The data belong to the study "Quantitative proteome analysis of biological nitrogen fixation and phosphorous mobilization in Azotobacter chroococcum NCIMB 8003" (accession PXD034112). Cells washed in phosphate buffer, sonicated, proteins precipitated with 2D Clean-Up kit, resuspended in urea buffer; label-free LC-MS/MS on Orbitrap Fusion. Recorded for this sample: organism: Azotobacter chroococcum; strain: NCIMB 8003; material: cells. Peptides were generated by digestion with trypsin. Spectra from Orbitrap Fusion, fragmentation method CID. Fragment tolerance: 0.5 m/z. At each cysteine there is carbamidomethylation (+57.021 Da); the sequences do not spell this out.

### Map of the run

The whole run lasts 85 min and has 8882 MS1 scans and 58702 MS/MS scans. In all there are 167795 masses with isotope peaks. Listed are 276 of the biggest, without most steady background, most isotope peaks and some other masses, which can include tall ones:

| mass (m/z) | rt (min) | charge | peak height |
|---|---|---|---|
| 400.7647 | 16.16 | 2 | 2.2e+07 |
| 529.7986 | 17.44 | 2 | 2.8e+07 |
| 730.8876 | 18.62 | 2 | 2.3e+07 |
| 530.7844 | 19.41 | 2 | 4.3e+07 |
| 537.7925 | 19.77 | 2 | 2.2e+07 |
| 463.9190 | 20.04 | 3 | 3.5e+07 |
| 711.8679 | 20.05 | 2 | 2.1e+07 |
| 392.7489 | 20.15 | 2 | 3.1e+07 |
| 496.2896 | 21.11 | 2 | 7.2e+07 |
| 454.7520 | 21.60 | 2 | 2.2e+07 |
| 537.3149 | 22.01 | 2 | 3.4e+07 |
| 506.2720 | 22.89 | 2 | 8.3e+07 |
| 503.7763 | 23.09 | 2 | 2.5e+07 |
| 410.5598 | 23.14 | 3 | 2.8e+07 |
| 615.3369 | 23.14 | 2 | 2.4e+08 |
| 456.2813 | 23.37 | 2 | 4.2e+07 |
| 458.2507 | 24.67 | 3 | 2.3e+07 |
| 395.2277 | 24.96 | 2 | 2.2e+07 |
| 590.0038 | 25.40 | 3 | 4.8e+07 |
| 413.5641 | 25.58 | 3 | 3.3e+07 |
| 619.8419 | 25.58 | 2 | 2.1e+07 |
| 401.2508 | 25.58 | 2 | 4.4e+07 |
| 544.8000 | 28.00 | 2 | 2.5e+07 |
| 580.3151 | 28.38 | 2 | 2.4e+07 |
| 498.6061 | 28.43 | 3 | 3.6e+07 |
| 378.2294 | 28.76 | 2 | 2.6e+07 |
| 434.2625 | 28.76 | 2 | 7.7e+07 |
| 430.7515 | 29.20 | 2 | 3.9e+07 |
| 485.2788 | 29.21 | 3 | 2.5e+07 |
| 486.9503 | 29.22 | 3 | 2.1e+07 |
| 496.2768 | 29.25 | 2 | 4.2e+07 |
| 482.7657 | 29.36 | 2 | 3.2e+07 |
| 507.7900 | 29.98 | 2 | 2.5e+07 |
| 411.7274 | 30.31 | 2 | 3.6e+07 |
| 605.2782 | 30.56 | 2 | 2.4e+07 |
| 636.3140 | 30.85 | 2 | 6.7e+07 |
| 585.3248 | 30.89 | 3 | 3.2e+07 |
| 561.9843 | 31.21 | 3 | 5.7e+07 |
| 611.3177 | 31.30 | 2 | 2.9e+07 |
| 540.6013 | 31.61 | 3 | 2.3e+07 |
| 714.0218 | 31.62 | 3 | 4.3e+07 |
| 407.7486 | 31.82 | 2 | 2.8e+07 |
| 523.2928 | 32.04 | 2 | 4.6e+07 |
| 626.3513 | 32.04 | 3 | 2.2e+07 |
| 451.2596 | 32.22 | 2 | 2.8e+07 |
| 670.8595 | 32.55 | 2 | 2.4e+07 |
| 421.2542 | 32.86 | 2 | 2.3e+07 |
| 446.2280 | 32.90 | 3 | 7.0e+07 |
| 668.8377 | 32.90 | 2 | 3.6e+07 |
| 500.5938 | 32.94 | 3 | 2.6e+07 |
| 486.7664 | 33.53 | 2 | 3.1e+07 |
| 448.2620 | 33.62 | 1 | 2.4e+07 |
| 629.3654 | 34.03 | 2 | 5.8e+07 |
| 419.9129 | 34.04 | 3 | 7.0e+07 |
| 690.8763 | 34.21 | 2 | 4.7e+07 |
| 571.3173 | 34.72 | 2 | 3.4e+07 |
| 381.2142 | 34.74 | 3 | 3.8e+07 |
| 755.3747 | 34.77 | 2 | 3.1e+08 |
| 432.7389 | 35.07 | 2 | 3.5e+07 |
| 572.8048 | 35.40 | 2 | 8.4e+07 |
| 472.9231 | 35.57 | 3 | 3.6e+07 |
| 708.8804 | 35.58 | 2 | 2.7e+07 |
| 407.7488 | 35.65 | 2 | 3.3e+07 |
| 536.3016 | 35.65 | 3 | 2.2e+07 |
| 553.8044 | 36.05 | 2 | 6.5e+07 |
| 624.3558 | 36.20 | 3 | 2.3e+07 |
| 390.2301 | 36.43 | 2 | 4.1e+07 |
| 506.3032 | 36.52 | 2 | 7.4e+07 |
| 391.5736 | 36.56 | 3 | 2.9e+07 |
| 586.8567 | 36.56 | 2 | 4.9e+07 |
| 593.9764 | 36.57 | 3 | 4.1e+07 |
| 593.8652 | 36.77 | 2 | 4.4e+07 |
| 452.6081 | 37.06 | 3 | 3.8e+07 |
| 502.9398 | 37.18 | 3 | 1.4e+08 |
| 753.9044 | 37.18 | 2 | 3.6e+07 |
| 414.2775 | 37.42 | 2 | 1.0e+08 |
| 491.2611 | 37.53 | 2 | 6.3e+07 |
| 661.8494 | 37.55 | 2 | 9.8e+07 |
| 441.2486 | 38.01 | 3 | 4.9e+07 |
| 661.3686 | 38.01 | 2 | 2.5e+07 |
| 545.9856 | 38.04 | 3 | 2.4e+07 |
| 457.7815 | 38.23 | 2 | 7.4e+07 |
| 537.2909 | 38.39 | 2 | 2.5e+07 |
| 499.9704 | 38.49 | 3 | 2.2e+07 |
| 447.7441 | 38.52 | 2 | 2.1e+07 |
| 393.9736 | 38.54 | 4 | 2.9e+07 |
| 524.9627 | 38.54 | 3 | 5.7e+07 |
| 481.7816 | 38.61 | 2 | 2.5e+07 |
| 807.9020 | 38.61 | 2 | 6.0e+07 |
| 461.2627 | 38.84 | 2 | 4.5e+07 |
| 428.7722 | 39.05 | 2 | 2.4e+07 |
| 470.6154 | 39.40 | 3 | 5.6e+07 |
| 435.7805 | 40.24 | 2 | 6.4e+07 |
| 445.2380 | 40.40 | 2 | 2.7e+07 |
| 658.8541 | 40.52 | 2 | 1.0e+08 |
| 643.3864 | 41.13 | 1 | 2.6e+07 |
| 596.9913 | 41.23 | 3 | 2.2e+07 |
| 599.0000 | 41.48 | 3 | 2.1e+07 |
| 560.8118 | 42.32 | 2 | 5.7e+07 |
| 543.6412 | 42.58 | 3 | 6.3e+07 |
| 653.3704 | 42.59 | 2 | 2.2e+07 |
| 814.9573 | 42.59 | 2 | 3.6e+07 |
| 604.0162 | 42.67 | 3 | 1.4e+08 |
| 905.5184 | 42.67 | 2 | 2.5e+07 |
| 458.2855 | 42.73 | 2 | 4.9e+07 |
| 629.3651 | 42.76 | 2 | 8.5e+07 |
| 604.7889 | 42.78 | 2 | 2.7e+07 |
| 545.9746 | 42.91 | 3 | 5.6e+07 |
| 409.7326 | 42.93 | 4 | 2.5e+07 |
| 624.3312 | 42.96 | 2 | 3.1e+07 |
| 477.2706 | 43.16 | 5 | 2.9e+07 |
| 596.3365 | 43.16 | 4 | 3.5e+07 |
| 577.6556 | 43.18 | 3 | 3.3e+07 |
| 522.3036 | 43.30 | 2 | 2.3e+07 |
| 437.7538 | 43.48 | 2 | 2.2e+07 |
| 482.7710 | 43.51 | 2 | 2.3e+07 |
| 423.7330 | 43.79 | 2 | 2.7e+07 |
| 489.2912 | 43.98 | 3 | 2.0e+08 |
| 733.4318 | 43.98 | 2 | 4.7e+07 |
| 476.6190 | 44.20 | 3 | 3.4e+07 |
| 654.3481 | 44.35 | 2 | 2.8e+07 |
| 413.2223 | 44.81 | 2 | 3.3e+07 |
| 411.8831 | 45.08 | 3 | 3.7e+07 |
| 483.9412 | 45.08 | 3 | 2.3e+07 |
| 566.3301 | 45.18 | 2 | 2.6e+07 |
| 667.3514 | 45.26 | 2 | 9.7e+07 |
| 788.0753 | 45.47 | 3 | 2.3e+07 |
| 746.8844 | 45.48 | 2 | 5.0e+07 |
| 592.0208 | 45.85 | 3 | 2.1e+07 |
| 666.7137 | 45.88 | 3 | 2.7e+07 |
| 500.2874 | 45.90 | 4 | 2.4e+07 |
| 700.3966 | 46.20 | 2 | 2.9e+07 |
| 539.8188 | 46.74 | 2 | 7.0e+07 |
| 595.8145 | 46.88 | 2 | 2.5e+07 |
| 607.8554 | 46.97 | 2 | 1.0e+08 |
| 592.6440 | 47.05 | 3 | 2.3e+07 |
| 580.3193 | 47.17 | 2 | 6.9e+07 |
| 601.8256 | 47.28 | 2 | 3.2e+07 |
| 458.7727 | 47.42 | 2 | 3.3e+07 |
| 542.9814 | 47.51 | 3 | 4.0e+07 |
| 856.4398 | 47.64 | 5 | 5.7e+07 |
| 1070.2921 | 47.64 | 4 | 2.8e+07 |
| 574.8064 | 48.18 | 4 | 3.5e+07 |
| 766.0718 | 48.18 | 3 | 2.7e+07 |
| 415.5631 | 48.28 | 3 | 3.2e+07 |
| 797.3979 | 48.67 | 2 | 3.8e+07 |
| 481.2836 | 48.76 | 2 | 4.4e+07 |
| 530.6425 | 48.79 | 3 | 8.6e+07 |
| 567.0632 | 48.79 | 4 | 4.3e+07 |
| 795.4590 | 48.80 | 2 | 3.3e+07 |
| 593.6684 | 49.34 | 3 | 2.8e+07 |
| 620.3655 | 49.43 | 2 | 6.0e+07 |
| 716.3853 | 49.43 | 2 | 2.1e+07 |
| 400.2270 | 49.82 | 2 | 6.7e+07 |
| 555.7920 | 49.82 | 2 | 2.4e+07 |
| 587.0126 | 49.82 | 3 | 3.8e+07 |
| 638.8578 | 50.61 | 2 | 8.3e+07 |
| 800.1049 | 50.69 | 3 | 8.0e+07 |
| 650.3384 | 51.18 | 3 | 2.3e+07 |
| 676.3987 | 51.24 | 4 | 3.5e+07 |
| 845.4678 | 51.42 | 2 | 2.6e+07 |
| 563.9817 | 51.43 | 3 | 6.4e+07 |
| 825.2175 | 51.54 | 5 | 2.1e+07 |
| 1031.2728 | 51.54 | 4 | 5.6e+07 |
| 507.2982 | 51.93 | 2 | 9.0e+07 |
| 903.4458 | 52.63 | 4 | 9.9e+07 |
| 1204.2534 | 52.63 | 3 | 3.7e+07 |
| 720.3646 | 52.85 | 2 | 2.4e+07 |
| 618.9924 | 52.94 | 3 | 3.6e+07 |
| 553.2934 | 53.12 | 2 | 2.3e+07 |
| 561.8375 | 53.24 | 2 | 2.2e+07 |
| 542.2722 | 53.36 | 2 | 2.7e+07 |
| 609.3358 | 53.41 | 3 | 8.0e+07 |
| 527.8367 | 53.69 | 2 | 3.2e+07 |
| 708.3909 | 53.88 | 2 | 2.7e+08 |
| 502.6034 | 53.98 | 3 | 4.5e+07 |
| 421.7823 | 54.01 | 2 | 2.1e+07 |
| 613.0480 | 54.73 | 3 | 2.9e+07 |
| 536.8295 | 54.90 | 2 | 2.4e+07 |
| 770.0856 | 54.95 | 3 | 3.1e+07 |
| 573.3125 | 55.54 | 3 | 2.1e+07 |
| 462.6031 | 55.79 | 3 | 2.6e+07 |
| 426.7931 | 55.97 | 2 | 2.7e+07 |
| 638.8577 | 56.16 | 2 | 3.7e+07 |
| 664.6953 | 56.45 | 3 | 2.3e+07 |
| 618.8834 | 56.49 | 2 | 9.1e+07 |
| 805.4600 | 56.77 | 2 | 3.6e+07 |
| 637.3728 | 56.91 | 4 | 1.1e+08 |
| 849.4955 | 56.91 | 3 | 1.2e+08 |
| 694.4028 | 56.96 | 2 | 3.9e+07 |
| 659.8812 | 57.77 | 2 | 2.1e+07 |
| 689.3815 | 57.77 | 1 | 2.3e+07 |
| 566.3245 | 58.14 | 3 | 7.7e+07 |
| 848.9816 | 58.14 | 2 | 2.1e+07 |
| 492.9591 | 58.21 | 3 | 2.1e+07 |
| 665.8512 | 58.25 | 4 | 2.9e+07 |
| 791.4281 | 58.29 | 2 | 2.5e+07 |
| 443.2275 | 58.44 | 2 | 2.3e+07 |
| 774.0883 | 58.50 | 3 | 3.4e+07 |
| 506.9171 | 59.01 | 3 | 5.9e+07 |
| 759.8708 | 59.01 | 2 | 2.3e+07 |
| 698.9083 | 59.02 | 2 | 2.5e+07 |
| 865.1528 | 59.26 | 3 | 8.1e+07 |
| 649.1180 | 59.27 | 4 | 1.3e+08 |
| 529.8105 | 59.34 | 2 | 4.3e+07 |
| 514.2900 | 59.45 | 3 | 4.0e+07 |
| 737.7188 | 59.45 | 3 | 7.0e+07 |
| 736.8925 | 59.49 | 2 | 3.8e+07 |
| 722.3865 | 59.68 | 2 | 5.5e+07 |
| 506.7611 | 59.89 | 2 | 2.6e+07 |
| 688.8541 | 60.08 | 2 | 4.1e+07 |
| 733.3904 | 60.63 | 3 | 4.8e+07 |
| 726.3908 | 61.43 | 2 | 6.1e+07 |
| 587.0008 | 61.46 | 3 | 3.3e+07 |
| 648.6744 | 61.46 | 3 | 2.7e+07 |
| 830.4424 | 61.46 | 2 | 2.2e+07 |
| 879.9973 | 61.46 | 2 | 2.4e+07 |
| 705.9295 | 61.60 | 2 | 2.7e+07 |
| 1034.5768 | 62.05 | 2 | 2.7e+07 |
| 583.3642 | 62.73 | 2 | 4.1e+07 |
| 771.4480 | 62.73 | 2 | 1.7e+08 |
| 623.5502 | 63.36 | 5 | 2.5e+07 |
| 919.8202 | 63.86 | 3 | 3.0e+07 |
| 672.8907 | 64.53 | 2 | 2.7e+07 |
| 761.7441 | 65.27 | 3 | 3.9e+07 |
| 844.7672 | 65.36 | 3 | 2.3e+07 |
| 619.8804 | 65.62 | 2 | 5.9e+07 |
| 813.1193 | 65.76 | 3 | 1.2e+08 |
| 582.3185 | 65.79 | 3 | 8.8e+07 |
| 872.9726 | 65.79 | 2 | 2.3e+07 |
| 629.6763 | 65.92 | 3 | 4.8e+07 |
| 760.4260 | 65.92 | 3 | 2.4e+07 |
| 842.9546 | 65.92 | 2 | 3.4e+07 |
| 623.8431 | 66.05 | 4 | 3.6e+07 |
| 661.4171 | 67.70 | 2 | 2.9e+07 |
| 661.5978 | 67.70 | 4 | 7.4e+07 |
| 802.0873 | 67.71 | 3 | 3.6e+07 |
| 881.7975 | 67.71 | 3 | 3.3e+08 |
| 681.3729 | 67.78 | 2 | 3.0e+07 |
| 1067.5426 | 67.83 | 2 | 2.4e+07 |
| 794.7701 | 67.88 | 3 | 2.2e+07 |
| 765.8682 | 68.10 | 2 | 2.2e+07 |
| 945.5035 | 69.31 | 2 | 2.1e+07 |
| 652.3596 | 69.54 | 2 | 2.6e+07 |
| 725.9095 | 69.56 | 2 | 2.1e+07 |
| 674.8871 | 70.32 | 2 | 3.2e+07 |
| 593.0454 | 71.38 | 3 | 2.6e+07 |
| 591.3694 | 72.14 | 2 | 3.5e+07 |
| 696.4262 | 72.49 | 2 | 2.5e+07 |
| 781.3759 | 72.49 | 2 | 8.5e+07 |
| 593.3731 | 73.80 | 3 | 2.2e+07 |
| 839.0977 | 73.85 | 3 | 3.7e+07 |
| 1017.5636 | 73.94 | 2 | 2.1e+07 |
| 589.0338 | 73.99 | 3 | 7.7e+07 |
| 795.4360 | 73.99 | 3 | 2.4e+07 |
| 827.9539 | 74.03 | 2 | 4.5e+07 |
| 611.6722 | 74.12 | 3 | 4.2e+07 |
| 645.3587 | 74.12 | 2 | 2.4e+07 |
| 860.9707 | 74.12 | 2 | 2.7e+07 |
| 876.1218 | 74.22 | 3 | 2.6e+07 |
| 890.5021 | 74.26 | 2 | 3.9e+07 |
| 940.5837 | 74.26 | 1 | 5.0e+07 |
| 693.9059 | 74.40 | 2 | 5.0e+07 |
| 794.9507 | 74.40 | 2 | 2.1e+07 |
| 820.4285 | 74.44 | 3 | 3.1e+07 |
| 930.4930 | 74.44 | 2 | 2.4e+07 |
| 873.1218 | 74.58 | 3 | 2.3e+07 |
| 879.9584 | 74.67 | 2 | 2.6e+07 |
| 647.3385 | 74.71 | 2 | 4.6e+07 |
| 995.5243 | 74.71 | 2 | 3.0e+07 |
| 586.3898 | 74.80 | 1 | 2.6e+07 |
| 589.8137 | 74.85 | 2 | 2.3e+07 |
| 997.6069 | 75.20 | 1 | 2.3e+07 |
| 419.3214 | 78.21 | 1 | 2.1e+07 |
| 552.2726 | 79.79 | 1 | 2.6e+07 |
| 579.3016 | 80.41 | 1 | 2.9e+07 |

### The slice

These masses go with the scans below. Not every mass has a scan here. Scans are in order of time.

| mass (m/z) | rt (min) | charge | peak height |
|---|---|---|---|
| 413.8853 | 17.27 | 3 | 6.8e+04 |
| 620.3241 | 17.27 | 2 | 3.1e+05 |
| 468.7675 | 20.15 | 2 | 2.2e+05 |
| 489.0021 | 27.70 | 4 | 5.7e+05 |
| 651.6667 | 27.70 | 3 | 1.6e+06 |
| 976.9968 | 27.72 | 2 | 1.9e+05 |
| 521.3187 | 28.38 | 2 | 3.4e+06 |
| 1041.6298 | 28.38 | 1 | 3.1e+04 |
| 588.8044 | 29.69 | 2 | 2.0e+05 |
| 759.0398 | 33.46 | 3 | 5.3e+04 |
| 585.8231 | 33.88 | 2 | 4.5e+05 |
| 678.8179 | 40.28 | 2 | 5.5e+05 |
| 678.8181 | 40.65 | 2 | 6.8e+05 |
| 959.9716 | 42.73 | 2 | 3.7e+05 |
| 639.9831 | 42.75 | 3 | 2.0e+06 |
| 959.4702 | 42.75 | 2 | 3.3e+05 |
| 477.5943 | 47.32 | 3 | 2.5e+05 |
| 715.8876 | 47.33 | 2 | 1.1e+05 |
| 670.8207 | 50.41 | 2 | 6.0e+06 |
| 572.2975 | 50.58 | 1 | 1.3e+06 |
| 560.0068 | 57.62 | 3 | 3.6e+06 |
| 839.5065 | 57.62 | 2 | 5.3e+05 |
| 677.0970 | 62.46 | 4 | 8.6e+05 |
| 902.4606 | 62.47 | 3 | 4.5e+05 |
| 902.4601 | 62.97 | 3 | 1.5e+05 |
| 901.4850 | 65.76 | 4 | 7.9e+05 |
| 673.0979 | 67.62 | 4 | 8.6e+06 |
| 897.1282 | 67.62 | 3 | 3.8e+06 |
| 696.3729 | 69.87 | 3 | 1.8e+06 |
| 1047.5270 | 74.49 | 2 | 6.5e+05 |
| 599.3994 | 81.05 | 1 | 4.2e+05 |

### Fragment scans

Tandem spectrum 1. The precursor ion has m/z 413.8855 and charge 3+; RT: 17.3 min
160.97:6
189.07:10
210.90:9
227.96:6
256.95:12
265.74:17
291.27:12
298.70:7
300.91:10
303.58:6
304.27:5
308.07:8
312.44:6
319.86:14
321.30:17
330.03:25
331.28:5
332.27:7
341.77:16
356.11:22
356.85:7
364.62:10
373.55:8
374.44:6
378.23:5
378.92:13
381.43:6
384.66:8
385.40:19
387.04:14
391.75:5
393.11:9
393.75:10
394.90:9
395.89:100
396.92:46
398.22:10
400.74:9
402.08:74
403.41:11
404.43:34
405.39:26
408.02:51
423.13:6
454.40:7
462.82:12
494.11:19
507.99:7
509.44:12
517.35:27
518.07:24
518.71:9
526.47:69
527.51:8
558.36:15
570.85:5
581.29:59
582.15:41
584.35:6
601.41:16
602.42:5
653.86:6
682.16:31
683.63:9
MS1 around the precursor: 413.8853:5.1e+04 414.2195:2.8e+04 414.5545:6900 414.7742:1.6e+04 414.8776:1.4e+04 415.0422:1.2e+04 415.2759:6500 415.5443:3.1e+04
Identified fragments: y3 (423.13), y4 (494.11), y5 (581.29), y5(2+) (291.27), y6 (682.16), y6(2+) (341.77), y7(2+) (398.22), y9(2+) (526.47), b2 (189.07), b5 (558.36), b6-H2O(2+) (321.30), a2 (160.97), parent-H2O(3+) (408.02)
First choice: STQKITSAM[Oxidation]EK (0.95)

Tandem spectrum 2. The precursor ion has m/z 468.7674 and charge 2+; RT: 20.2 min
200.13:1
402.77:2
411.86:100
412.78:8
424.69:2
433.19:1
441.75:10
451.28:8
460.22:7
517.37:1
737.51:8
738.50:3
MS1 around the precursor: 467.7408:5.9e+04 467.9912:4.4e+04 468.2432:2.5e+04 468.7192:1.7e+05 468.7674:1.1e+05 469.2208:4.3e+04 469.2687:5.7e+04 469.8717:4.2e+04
Identified fragments: y6 (737.51), b2 (200.13), y6 isotope (738.50)
First choice: AQGYEIKK (0.90)

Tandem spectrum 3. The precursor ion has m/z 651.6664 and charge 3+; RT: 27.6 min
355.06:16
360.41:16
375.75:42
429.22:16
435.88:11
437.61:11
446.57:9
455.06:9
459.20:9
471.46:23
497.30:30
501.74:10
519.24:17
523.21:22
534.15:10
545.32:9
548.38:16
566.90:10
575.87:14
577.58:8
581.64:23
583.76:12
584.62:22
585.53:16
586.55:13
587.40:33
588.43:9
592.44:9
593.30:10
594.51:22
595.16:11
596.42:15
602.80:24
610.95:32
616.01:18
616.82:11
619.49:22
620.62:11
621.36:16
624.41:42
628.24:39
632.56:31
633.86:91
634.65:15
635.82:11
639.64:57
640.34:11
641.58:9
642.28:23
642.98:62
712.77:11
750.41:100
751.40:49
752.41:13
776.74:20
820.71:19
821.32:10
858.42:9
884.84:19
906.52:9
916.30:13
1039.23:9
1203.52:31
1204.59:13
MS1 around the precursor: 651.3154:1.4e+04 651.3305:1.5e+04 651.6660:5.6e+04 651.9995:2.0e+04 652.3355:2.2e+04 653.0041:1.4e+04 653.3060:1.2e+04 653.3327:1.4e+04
Identified fragments: y4 (497.30), y5 (596.42), y7 (750.41), y7(2+) (375.75), y8 (821.32), y9(2+) (455.06), y10(2+) (519.24), y11(2+) (575.87), y12(2+) (632.56), y13(2+) (712.77), y14(2+) (776.74), y15(2+) (820.71), y16(2+) (884.84), y17(3+) (628.24), b8 (916.30), b9(2+) (523.21), b11 (1203.52), b10(2+) or y11-H2O(2+) (566.90), y7 isotope (751.40), b11 isotope (1204.59)
First choice: ALESKCNIESAPGVHGQR (0.99)

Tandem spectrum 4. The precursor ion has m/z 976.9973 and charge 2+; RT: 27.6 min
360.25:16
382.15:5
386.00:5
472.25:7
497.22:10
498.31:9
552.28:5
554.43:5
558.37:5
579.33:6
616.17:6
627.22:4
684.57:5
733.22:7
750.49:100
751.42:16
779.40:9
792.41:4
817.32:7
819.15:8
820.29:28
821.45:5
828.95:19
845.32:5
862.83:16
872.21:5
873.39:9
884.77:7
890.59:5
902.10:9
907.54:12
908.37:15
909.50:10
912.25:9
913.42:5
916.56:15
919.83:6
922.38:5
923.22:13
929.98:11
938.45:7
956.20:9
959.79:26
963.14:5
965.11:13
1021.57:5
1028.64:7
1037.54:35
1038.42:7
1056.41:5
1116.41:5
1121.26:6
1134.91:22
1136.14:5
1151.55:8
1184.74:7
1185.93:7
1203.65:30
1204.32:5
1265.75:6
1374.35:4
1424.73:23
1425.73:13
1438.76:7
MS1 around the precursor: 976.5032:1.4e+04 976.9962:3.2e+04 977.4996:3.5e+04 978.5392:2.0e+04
Same neutral mass as scan 3, in a different charge state and at about the same time. The peaks in common include that scan's b8, b11, y4, y7 and y8.
Identified fragments: y3 (360.25), y4 (497.22), y7 (750.49), y8 (821.45), y9 (908.37), y10 (1037.54), y13 (1424.73), b8 (916.56), b11 (1203.65), y5-NH3 (579.33), y9-H2O (890.59), b9-NH3 (1028.64), b14-H2O (1438.76), y7 isotope (751.42), y9 isotope (909.50), y10 isotope (1038.42), y13 isotope (1425.73)
First choice: ALESKCNIESAPGVHGQR (0.99)

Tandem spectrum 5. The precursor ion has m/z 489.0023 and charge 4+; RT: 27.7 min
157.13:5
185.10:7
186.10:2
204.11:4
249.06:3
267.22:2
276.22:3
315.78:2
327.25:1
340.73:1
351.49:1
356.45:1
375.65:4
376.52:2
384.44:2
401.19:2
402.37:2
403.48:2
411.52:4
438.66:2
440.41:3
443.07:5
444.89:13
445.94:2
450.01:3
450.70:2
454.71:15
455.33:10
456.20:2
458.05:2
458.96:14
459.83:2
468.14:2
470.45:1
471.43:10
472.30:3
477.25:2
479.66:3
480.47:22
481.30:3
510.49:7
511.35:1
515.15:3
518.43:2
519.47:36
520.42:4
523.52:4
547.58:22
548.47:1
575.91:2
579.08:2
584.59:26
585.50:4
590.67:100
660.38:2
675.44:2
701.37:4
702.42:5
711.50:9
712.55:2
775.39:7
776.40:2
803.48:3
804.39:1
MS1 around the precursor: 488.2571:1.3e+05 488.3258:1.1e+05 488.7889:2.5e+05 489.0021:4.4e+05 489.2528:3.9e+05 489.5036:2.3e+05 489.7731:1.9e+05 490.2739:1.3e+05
The same neutral mass as scan 3, at another charge and at about the same time. Recurring here: scan 3's y9(2+), y10(2+) and y11(2+).
Identified fragments: y9(2+) (454.71), y10(2+) (519.47), y11(2+) (575.91), y15(3+) (547.58), y16(3+) (590.67), b2 (185.10), b4 (401.19), b8(2+) (458.96)
First choice: ALESKCNIESAPGVHGQR (0.99)

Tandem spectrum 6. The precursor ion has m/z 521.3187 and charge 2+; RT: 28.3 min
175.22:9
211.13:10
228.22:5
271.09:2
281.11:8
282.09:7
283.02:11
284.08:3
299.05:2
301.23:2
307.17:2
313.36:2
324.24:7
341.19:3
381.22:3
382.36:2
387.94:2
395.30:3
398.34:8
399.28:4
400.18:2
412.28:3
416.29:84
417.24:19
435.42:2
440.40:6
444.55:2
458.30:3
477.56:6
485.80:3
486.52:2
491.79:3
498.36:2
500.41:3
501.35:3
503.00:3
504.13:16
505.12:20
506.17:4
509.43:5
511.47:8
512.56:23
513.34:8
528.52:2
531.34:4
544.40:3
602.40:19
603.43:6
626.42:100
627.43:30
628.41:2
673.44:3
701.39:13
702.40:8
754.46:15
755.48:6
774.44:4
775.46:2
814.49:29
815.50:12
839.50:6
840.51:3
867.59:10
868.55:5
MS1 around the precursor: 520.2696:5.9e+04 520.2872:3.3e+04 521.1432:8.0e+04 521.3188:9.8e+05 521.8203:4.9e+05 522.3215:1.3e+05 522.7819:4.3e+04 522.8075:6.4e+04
Identified fragments: y1 (175.22), y3 (416.29), y4 (531.34), y5 (602.40), y6 (701.39), y7 (814.49), y8(2+) (485.80), b2 (228.22), b3 (341.19), b4 (440.40), b5 (511.47), b6 (626.42), b7 (754.46), b8 (867.59), y3-H2O (398.34), b2-NH3 (211.13), b3-NH3 (324.24), a3 (313.36), parent-H2O(2+) (512.56), y3 isotope (417.24), y5 isotope (603.43), b6 isotope (627.43), y6 isotope (702.40), b7 isotope (755.48), y7 isotope (815.50), b8 isotope (868.55)
First choice: ARLVADQIR (0.99)

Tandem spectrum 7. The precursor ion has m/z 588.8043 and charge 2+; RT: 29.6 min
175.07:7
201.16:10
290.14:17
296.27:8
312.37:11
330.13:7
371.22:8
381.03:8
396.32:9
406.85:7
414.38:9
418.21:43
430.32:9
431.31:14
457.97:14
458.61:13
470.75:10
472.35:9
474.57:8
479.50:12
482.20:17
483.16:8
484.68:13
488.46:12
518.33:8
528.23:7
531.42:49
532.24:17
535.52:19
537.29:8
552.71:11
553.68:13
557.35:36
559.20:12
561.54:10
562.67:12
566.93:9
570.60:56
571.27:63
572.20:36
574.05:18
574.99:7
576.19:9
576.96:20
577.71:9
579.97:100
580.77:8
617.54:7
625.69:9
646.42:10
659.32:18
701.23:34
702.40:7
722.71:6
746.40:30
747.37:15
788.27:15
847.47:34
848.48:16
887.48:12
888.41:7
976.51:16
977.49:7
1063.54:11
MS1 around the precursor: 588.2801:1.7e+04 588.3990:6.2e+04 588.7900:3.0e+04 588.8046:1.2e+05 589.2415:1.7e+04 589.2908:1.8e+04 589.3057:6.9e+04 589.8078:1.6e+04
Identified fragments: y1 (175.07), y2 (290.14), y3 (418.21), y4 (531.42), y5 (659.32), y6 (746.40), y7 (847.47), y8 (976.51), y9 (1063.54), b2 (201.16), b4 (431.31), b5 (518.33), b6 (646.42), b8 (887.48), parent-H2O(2+) (579.97), y4 isotope (532.24), y6 isotope (747.37), y7 isotope (848.48), b8 isotope (888.41), y8 isotope (977.49)
First choice: LSETSQLQDR (0.99)

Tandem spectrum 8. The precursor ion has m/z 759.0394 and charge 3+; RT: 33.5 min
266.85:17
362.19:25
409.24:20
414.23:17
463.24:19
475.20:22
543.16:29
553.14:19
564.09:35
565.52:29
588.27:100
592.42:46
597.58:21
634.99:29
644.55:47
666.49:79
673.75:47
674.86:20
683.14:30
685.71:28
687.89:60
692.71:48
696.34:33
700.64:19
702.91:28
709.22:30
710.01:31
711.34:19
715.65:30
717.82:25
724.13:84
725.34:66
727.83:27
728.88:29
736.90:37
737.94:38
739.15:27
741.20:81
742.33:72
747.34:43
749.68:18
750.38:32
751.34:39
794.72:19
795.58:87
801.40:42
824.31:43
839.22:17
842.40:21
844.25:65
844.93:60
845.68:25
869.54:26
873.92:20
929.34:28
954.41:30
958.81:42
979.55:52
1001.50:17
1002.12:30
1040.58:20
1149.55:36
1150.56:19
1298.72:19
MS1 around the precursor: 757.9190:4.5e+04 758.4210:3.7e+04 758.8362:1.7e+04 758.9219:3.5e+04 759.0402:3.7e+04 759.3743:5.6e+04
Identified fragments: y3 (362.19), y5 (588.27), y7 (801.40), y8 (929.34), y10 (1149.55), y12(2+) (717.82), b4 (414.23), b5 (543.16), b7 (741.20), b8 (842.40), b9 (979.55), b10(2+) (564.09), b11(2+) (592.42), b12(2+) (673.75), b13(2+) (737.94), b14(2+) (794.72), b15(2+) (844.25), b13-H2O(2+) (728.88), y10 isotope (1150.56)
First choice: GREAEPTTHFGYQNVPESQK (0.99)

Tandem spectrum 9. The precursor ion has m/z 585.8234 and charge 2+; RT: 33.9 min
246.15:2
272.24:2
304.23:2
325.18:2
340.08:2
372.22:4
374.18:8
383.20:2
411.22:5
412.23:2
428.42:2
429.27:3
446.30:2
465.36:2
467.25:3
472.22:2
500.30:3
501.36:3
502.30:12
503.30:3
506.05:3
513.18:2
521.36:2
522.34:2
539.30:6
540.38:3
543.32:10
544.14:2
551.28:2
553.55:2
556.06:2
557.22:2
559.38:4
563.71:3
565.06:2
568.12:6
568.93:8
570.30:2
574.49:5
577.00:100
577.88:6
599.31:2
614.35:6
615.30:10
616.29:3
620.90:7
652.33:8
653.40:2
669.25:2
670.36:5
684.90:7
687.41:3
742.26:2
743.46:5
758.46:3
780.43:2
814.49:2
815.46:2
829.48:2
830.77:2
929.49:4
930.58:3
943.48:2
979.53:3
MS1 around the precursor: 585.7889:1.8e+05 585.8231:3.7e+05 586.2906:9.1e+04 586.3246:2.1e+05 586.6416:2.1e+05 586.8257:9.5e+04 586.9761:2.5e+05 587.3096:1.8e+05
Identified fragments: y3 (374.18), y4 (502.30), y5 (615.30), y6 (743.46), y6(2+) (372.22), y7 (814.49), y8 (929.49), b4-NH3 (411.22), b5-NH3 (539.30), b6-NH3 (652.33), b9-NH3 (979.53), parent-H2O(2+) (577.00), y4 isotope (503.30), b5-NH3 isotope (540.38), y5 isotope (616.29), b6-NH3 isotope (653.40), y8 isotope (930.58)
First choice: QLDAQLQQAR (0.99)

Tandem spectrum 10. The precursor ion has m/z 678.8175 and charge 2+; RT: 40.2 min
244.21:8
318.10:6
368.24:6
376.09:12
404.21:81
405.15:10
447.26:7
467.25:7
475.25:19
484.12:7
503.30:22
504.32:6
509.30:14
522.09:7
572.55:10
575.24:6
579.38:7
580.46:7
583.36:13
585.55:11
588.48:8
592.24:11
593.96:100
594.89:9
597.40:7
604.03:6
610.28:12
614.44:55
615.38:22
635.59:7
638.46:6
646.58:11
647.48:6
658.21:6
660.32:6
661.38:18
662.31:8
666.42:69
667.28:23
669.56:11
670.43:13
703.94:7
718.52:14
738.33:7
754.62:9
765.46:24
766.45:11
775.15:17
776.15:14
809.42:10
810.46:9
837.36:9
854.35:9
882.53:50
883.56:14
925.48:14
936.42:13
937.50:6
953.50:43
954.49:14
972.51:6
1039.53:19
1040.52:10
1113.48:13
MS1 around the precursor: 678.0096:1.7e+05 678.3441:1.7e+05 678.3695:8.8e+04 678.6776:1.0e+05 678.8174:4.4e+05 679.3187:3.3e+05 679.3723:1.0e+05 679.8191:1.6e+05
Identified fragments: y2 (244.21), y3 (404.21), y4 (503.30), y5 (666.42), y6 (765.46), y7 (925.48), y8 (1039.53), y9(2+) (593.96), b3 (318.10), b5 (592.24), b7 (854.35), b8 (953.50), b9 (1113.48), b5-NH3 (575.24), b7-NH3 (837.36), b8-NH3 (936.42), y3 isotope (405.15), y4 isotope (504.32), y5 isotope (667.28), y6 isotope (766.45), b8-NH3 isotope (937.50), b8 isotope (954.49), y8 isotope (1040.52)
First choice: GIM[Oxidation]NCVYVCPK (0.99)

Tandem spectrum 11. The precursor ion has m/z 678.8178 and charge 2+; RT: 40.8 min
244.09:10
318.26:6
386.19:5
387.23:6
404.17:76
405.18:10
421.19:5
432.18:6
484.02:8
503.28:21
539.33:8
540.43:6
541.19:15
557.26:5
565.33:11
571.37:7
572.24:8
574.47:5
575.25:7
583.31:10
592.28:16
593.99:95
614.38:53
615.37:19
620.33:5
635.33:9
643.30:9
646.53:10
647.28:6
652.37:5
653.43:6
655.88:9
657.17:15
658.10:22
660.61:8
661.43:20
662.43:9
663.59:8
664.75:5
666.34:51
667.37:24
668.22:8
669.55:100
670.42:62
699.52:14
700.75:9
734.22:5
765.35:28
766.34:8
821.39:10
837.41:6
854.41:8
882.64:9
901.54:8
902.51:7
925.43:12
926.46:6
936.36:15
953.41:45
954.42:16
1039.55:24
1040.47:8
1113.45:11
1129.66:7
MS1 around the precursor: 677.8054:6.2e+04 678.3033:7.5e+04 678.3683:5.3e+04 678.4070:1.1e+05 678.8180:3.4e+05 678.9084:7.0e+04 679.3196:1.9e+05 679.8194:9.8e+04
The same precursor as scan 10. Recurring here: scan 10's y2, y3, y4, y5, y6, y7, y8 and y9(2+).
Identified fragments: y2 (244.09), y3 (404.17), y4 (503.28), y5 (666.34), y6 (765.35), y7 (925.43), y8 (1039.55), y9(2+) (593.99), b3 (318.26), b4 (432.18), b5 (592.28), b7 (854.41), b8 (953.41), b9 (1113.45), y3-H2O (386.19), y3-NH3 (387.23), b5-NH3 (575.25), b7-NH3 (837.41), b8-NH3 (936.36), parent-H2O(2+) (669.55), y3 isotope (405.18), y5 isotope (667.37), y6 isotope (766.34), y7 isotope (926.46), b8 isotope (954.42), y8 isotope (1040.47)
First choice: GIM[Oxidation]NCVYVCPK (0.99)

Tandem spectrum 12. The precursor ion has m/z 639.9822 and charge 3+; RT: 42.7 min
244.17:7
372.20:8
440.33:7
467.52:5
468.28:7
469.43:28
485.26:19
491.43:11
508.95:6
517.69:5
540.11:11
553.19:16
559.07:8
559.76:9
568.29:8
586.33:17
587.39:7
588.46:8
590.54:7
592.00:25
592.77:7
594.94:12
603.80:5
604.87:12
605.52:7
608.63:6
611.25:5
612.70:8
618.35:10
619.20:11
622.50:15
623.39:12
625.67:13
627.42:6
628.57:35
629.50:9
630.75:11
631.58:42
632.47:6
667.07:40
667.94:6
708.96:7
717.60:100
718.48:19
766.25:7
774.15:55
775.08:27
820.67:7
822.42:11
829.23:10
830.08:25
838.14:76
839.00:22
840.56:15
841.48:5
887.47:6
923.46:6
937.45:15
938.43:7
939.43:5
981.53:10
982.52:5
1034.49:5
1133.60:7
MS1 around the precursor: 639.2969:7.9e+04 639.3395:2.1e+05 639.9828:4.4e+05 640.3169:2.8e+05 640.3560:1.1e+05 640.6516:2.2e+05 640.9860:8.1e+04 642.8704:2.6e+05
Identified fragments: y8 (937.45), y8(2+) (469.43), y10(2+) (594.94), y12(2+) (667.07), y13(2+) (717.60), y14(2+) (774.15), y15(2+) (838.14), y16(2+) (887.47), y16(3+) (592.00), b3 (244.17), b4 (372.20), b5 (485.26), b6 (586.33), b10 (981.53), b10(2+) (491.43), b11(2+) (540.11), b12(2+) (588.46), y7-H2O (822.42), y9-NH3 (1034.49), b5-NH3 (468.28), b6-H2O (568.29), b6 isotope (587.39), y8 isotope (938.43), b10 isotope (982.52)
First choice: SGVQLTGSHNPPDYNGFK (0.99)

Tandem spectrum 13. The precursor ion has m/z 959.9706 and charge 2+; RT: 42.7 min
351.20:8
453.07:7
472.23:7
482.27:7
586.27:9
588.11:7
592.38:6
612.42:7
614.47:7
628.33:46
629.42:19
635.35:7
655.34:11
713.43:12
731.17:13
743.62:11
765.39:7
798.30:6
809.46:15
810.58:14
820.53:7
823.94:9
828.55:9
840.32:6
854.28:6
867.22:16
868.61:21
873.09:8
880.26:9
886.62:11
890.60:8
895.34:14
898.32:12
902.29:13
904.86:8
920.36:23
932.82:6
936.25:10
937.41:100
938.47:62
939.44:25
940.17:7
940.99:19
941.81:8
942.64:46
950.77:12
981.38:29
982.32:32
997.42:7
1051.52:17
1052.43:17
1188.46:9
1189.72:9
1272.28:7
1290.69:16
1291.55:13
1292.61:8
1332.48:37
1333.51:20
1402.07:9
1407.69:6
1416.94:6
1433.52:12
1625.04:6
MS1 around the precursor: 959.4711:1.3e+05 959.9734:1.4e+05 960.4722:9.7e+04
Identified fragments: y3 (351.20), y5 (628.33), y7 (840.32), y8 (937.41), y9 (1051.52), y10 (1188.46), y12 (1332.48), y13 (1433.52), b6 (586.27), b9 (867.22), b10 (981.38), b13 (1290.69), b17(2+) (886.62), y8-NH3 (920.36), b8-NH3 (713.43), parent-H2O(2+) (950.77), y5 isotope (629.42), y8 isotope (938.47), b13 isotope (1291.55), y12 isotope (1333.51)
First choice: SGVQLTGSHNPPDYNGFK isolated at M+1 (0.99)

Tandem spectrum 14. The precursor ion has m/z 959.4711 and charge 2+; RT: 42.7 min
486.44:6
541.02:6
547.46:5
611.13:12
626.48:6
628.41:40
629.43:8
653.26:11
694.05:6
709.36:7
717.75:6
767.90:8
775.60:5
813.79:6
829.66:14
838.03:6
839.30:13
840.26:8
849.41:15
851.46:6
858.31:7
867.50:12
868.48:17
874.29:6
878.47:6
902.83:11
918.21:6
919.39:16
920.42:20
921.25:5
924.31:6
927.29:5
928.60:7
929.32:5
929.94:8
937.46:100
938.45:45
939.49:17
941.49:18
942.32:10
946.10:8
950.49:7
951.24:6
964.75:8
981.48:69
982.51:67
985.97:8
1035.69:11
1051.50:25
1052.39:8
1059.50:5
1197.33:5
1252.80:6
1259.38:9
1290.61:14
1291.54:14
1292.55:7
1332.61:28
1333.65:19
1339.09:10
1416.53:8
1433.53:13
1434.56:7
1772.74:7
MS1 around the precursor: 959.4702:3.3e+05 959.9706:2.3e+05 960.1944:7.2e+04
The same neutral mass as scan 12, in a different charge state and at about the same time. Recurring here: scan 12's b10, y8 and y15(2+).
Identified fragments: y5 (628.41), y8 (937.46), y9 (1051.50), y12 (1332.61), y13 (1433.53), y15(2+) (838.03), b9 (867.50), b10 (981.48), b13 (1290.61), y8-H2O (919.39), y8-NH3 (920.42), y13-NH3 (1416.53), b9-H2O (849.41), parent-H2O(2+) (950.49), y5 isotope (629.43), y8-NH3 isotope (921.25), y8 isotope (938.45), y9 isotope (1052.39), y12 isotope (1333.65), y13 isotope (1434.56)
First choice: SGVQLTGSHNPPDYNGFK (0.90)

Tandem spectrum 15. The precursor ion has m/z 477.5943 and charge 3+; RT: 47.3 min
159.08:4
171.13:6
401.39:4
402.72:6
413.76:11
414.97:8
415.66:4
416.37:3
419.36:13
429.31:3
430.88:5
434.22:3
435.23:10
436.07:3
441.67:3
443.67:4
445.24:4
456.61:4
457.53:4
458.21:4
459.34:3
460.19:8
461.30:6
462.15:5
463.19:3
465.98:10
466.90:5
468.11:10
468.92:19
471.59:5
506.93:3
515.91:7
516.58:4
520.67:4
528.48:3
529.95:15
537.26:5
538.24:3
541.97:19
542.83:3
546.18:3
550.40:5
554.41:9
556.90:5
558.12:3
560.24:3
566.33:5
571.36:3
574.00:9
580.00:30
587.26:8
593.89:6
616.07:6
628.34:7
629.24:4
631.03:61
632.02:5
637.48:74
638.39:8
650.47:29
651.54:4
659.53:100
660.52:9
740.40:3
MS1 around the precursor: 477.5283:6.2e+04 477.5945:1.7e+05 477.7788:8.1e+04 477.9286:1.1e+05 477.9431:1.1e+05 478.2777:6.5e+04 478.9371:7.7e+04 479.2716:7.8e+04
Identified fragments: y3 (401.39), y9(2+) (529.95), y10(2+) (587.26), y11(2+) (631.03), y12(2+) (659.53), b2 (171.13), y12-H2O(2+) (650.47), b5-H2O (468.11)
First choice: IGSDLDKGEDLLR (0.99)

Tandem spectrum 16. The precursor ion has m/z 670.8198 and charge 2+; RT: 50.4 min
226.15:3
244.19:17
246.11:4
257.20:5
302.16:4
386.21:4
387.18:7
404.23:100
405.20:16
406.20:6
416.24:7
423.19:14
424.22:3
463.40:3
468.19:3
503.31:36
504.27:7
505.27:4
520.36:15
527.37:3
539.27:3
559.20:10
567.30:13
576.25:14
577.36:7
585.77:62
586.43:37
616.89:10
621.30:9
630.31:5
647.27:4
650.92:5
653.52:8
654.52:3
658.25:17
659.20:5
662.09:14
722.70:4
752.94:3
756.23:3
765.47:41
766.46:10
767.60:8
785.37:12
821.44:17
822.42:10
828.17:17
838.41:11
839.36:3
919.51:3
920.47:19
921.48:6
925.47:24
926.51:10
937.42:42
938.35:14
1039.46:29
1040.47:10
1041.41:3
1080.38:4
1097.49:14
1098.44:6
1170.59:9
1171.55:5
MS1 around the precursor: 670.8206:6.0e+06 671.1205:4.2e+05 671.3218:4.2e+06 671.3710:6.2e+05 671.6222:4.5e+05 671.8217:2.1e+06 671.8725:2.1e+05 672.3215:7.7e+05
Against scan 10, this peptide measures about 16.00 Da lighter. Recurring here: that scan's y2, y3, y4, y6, y7 and y8. Shifted by that mass: scan 10's b3 to 302.16, b5 to 576.25, b7 to 838.41, b8 to 937.42, b9 to 1097.49.
Identified fragments: y2 (244.19), y3 (404.23), y4 (503.31), y6 (765.47), y7 (925.47), y7(2+) (463.40), y8 (1039.46), y8(2+) (520.36), y9 (1170.59), y9(2+) (585.77), b3 (302.16), b4 (416.24), b5 (576.25), b7 (838.41), b8 (937.42), b9 (1097.49), y2-H2O (226.15), y3-H2O (386.21), y3-NH3 (387.18), b5-NH3 (559.20), b6-NH3 (658.25), b7-NH3 (821.44), b8-H2O (919.51), b8-NH3 (920.47), b9-NH3 (1080.38), parent-H2O(2+) (662.09), y3 isotope (405.20), y4 isotope (504.27), b5 isotope (577.36), b6-NH3 isotope (659.20), y6 isotope (766.46), b7-NH3 isotope (822.42), b7 isotope (839.36), b8-NH3 isotope (921.48), y7 isotope (926.51), b8 isotope (938.35), y8 isotope (1040.47), b9 isotope (1098.44), y9 isotope (1171.55)
First choice: GIMNCVYVCPK (0.99)

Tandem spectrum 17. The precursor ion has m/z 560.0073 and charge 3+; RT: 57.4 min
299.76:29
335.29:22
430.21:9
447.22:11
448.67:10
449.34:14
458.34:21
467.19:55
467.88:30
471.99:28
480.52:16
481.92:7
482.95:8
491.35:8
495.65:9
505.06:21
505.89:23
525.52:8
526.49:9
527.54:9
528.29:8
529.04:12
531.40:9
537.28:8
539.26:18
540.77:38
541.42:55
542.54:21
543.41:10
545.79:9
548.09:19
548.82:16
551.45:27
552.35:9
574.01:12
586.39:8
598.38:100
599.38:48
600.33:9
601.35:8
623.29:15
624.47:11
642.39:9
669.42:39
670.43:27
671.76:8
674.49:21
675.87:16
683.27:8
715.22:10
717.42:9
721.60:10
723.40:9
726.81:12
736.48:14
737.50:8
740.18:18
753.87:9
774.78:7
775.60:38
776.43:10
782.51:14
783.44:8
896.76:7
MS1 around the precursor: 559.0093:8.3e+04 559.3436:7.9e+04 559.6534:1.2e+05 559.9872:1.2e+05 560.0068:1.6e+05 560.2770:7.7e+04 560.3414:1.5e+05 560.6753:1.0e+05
Identified fragments: y4 (430.21), y6 (598.38), y7 (669.42), y8 (782.51), y9(2+) (471.99), y15(2+) (775.60), b7 (623.29), b8 (736.48), b9 (896.76), b9(2+) (448.67), b11(2+) (540.77), y6 isotope (599.38), b8 isotope (737.50), y8 isotope (783.44)
First choice: AGKPVGLICIAPALAAR (0.90)

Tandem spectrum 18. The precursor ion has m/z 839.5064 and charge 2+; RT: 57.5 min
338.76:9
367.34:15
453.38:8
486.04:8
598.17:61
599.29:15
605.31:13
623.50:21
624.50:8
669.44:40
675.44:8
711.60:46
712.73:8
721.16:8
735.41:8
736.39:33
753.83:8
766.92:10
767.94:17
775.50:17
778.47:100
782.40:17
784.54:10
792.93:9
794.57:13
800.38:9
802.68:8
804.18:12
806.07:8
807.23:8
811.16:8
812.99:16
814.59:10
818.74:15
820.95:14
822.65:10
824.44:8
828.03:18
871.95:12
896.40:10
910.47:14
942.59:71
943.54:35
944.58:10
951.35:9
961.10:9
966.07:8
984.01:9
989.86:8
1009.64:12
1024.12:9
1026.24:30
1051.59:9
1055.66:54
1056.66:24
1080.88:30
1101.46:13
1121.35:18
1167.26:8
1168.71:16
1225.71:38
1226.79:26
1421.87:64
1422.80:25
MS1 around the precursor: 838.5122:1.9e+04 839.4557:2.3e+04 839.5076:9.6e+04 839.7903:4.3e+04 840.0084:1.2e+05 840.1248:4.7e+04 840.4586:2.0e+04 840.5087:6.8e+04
Same neutral mass as scan 17, in a different charge state and at about the same time. Shared peaks include scan 17's b7, b8, b9, y7, y8 and y15(2+).
Identified fragments: y7 (669.44), y8 (782.40), y9 (942.59), y10 (1055.66), y11 (1168.71), y12 (1225.71), y14 (1421.87), y14(2+) (711.60), y15(2+) (775.50), y16(2+) (804.18), b5 (453.38), b7 (623.50), b8 (736.39), b9 (896.40), b10 (1009.64), b7 isotope (624.50), y9 isotope (943.54), y10 isotope (1056.66), y12 isotope (1226.79), y14 isotope (1422.80)
First choice: AGKPVGLICIAPALAAR (0.99)

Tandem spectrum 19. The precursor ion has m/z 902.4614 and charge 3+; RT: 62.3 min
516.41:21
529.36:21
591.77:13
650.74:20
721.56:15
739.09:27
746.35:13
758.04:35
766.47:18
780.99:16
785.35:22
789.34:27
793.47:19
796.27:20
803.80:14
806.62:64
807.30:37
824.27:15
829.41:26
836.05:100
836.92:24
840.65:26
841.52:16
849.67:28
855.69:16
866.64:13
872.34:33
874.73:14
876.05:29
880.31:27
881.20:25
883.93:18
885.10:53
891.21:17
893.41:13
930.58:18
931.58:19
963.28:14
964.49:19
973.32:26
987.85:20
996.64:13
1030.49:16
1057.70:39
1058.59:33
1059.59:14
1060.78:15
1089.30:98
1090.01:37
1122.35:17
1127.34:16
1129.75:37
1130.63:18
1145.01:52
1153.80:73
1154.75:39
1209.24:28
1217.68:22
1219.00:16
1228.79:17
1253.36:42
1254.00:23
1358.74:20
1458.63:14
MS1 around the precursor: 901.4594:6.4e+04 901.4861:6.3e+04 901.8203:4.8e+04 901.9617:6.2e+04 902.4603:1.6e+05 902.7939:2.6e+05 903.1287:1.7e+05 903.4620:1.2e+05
Identified fragments: y5 (516.41), y9 (930.58), y11 (1129.75), y12 (1228.79), y13(2+) (650.74), y15(2+) (758.04), y17(2+) (872.34), y20(2+) (1060.78), y21(2+) (1089.30), y22(2+) (1153.80), y23(2+) (1217.68), y24(2+) (1253.36), y24(3+) (836.05), b5 (529.36), b9 (963.28), b15(2+) (789.34), b16(2+) (824.27), b19(2+) (973.32), b19-H2O(2+) (964.49), y11 isotope (1130.63)
First choice: SLAQEGM[Oxidation]DDLDSKAVAQGIEDAIGKK (0.99)

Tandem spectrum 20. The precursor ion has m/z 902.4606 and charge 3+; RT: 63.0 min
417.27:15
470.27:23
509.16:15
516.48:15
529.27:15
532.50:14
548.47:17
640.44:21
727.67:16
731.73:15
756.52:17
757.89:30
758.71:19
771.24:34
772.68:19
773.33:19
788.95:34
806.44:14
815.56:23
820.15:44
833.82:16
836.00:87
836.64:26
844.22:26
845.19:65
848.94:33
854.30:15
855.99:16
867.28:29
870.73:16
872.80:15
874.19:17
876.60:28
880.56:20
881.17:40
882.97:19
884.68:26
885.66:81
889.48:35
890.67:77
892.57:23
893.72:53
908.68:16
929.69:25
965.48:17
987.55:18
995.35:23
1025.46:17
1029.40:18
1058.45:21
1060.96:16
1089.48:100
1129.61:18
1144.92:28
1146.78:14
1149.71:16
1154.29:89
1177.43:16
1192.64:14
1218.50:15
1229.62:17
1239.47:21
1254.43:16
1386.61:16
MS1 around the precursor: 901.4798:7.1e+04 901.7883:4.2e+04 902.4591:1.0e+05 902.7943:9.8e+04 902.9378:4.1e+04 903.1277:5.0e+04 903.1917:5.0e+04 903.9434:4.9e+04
Same precursor as scan 19. Recurring here: that scan's b5, b15(2+), y5, y11, y15(2+), y20(2+), y21(2+) and y24(3+).
Identified fragments: y5 (516.48), y11 (1129.61), y15(2+) (757.89), y18(2+) (929.69), y20(2+) (1060.96), y21(2+) (1089.48), y24(3+) (836.00), b5 (529.27), b15(2+) (788.95), y16(2+) or b16-H2O(2+) (815.56), y10 or b10-H2O (1058.45)
First choice: SLAQEGM[Oxidation]DDLDSKAVAQGIEDAIGKK (0.90)

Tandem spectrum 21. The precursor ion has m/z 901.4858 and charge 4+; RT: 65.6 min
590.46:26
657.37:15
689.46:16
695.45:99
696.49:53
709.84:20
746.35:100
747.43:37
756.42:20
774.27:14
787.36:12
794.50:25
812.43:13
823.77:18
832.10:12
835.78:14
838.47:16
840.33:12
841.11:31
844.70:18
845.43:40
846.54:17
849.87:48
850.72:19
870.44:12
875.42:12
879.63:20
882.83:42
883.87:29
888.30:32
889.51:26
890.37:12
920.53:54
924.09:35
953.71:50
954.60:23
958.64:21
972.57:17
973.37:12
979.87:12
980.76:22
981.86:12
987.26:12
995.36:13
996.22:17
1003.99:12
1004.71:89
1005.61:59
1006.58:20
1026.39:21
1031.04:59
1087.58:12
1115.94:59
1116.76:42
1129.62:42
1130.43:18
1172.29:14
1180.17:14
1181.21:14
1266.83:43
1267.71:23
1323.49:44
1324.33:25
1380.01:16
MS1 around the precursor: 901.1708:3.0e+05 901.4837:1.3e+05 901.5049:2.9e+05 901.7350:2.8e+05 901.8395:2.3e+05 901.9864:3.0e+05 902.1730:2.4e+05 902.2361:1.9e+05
Identified fragments: y6 (689.46), y7 (746.35), y8 (845.43), y9 (958.64), b23(2+) (1266.83), b24(2+) (1323.49), b24(3+) (882.83), b25(2+) (1380.01), b25(3+) (920.53), b31(3+) (1129.62), b32(3+) (1172.29), b8-NH3 (838.47), b5 or y5 (590.46), y7 isotope (747.43), y8 isotope (846.54)
First choice: VYKAQPAPLNLPVPPHTYESDDVIIVGVDQEKA (0.90)

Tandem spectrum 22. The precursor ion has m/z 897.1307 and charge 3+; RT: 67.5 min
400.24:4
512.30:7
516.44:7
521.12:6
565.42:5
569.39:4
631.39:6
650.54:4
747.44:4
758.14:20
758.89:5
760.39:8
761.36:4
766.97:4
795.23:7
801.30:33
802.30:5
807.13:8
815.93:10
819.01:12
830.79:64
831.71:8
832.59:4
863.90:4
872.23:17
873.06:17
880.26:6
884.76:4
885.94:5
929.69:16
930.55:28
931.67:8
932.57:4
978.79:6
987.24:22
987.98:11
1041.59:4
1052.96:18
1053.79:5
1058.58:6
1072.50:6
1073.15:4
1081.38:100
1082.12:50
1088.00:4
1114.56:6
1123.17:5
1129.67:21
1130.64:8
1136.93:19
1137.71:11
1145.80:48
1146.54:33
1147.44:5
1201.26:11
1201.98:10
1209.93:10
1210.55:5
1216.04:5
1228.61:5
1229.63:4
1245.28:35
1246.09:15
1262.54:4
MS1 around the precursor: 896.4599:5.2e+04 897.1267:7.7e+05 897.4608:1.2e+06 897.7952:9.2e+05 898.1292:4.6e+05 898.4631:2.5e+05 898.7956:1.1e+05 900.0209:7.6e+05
Compared with scan 20, this peptide measures about 15.99 Da lighter. Recurring here: that scan's y5, y11, y15(2+) and y18(2+). Shifted by that mass, divided by the ion's charge: scan 20's y20(2+) to 1052.96, y21(2+) to 1081.38, y24(3+) to 830.79.
Identified fragments: y5 (516.44), y6 (631.39), y7 (760.39), y9 (930.55), y10 (1058.58), y11 (1129.67), y11(2+) (565.42), y12 (1228.61), y13(2+) (650.54), y15(2+) (758.14), y16(2+) (815.93), y17(2+) (872.23), y18(2+) (929.69), y19(2+) (987.24), y20(2+) (1052.96), y21(2+) (1081.38), y22(2+) (1145.80), y23(2+) (1209.93), y24(2+) (1245.28), y24(3+) (830.79), b4 (400.24), b12 (1262.54), b22(2+) (1123.17), y10-NH3 (1041.59), b5-NH3 (512.30), y7 isotope (761.36), y9 isotope (931.67), y11 isotope (1130.64), y12 isotope (1229.63)
First choice: SLAQEGMDDLDSKAVAQGIEDAIGKK (0.99)

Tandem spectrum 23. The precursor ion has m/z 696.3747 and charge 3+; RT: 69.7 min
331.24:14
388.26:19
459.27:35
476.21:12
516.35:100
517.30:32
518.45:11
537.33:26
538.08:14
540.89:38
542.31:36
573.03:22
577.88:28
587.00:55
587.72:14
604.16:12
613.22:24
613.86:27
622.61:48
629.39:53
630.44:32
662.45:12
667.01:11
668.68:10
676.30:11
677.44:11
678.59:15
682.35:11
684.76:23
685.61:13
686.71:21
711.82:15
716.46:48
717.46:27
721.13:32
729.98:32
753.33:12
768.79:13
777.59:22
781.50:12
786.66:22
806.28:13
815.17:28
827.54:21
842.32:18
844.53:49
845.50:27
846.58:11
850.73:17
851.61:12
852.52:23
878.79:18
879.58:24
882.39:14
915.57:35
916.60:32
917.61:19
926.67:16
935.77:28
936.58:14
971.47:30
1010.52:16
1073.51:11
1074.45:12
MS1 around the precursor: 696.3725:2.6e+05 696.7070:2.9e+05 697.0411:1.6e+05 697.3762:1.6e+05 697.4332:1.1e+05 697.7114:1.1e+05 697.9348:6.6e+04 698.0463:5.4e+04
Identified fragments: y3 (331.24), y4 (388.26), y5 (459.27), y6 (516.35), y7 (629.39), y8 (716.46), y9 (844.53), y10 (915.57), b10 (1073.51), b10(2+) (537.33), b11(2+) (587.00), b12(2+) (622.61), b13(2+) (686.71), b14(2+) (729.98), b15(2+) (786.66), b16(2+) (815.17), b17(2+) (850.73), b19(2+) (935.77), b20(2+) (971.47), b15-H2O(2+) (777.59), b19-H2O(2+) (926.67), y6 isotope (517.30), y8 isotope (717.46), y9 isotope (845.50)
First choice: TFDHSVSVAEVAQSIGAGLAK (0.99)

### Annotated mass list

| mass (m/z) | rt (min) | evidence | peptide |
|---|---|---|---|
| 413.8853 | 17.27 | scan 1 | STQKITSAM[Oxidation]EK |
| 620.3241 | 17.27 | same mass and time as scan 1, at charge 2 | STQKITSAM[Oxidation]EK |
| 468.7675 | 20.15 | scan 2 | AQGYEIKK |
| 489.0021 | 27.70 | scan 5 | ALESKCNIESAPGVHGQR |
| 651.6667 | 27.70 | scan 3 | ALESKCNIESAPGVHGQR |
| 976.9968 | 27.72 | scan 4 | ALESKCNIESAPGVHGQR |
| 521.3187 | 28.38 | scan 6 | ARLVADQIR |
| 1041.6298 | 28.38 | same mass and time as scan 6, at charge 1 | ARLVADQIR |
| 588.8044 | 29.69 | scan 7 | LSETSQLQDR |
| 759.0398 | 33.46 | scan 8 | GREAEPTTHFGYQNVPESQK |
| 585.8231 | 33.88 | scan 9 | QLDAQLQQAR |
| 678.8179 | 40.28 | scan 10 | GIM[Oxidation]NCVYVCPK |
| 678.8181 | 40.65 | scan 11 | GIM[Oxidation]NCVYVCPK |
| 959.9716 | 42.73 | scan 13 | SGVQLTGSHNPPDYNGFK isolated at M+1 |
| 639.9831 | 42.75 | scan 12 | SGVQLTGSHNPPDYNGFK |
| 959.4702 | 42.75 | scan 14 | SGVQLTGSHNPPDYNGFK |
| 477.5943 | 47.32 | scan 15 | IGSDLDKGEDLLR |
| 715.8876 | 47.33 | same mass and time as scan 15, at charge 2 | IGSDLDKGEDLLR |
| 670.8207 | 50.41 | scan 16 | GIMNCVYVCPK |
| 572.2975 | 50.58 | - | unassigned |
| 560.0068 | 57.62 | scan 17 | AGKPVGLICIAPALAAR |
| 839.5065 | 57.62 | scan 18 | AGKPVGLICIAPALAAR |
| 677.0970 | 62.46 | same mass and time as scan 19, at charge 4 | SLAQEGM[Oxidation]DDLDSKAVAQGIEDAIGKK |
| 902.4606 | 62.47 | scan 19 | SLAQEGM[Oxidation]DDLDSKAVAQGIEDAIGKK |
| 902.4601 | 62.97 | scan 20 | SLAQEGM[Oxidation]DDLDSKAVAQGIEDAIGKK |
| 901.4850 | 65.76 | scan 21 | VYKAQPAPLNLPVPPHTYESDDVIIVGVDQEKA |
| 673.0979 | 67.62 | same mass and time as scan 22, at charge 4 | SLAQEGMDDLDSKAVAQGIEDAIGKK |
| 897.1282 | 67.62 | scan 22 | SLAQEGMDDLDSKAVAQGIEDAIGKK |
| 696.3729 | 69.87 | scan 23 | TFDHSVSVAEVAQSIGAGLAK |
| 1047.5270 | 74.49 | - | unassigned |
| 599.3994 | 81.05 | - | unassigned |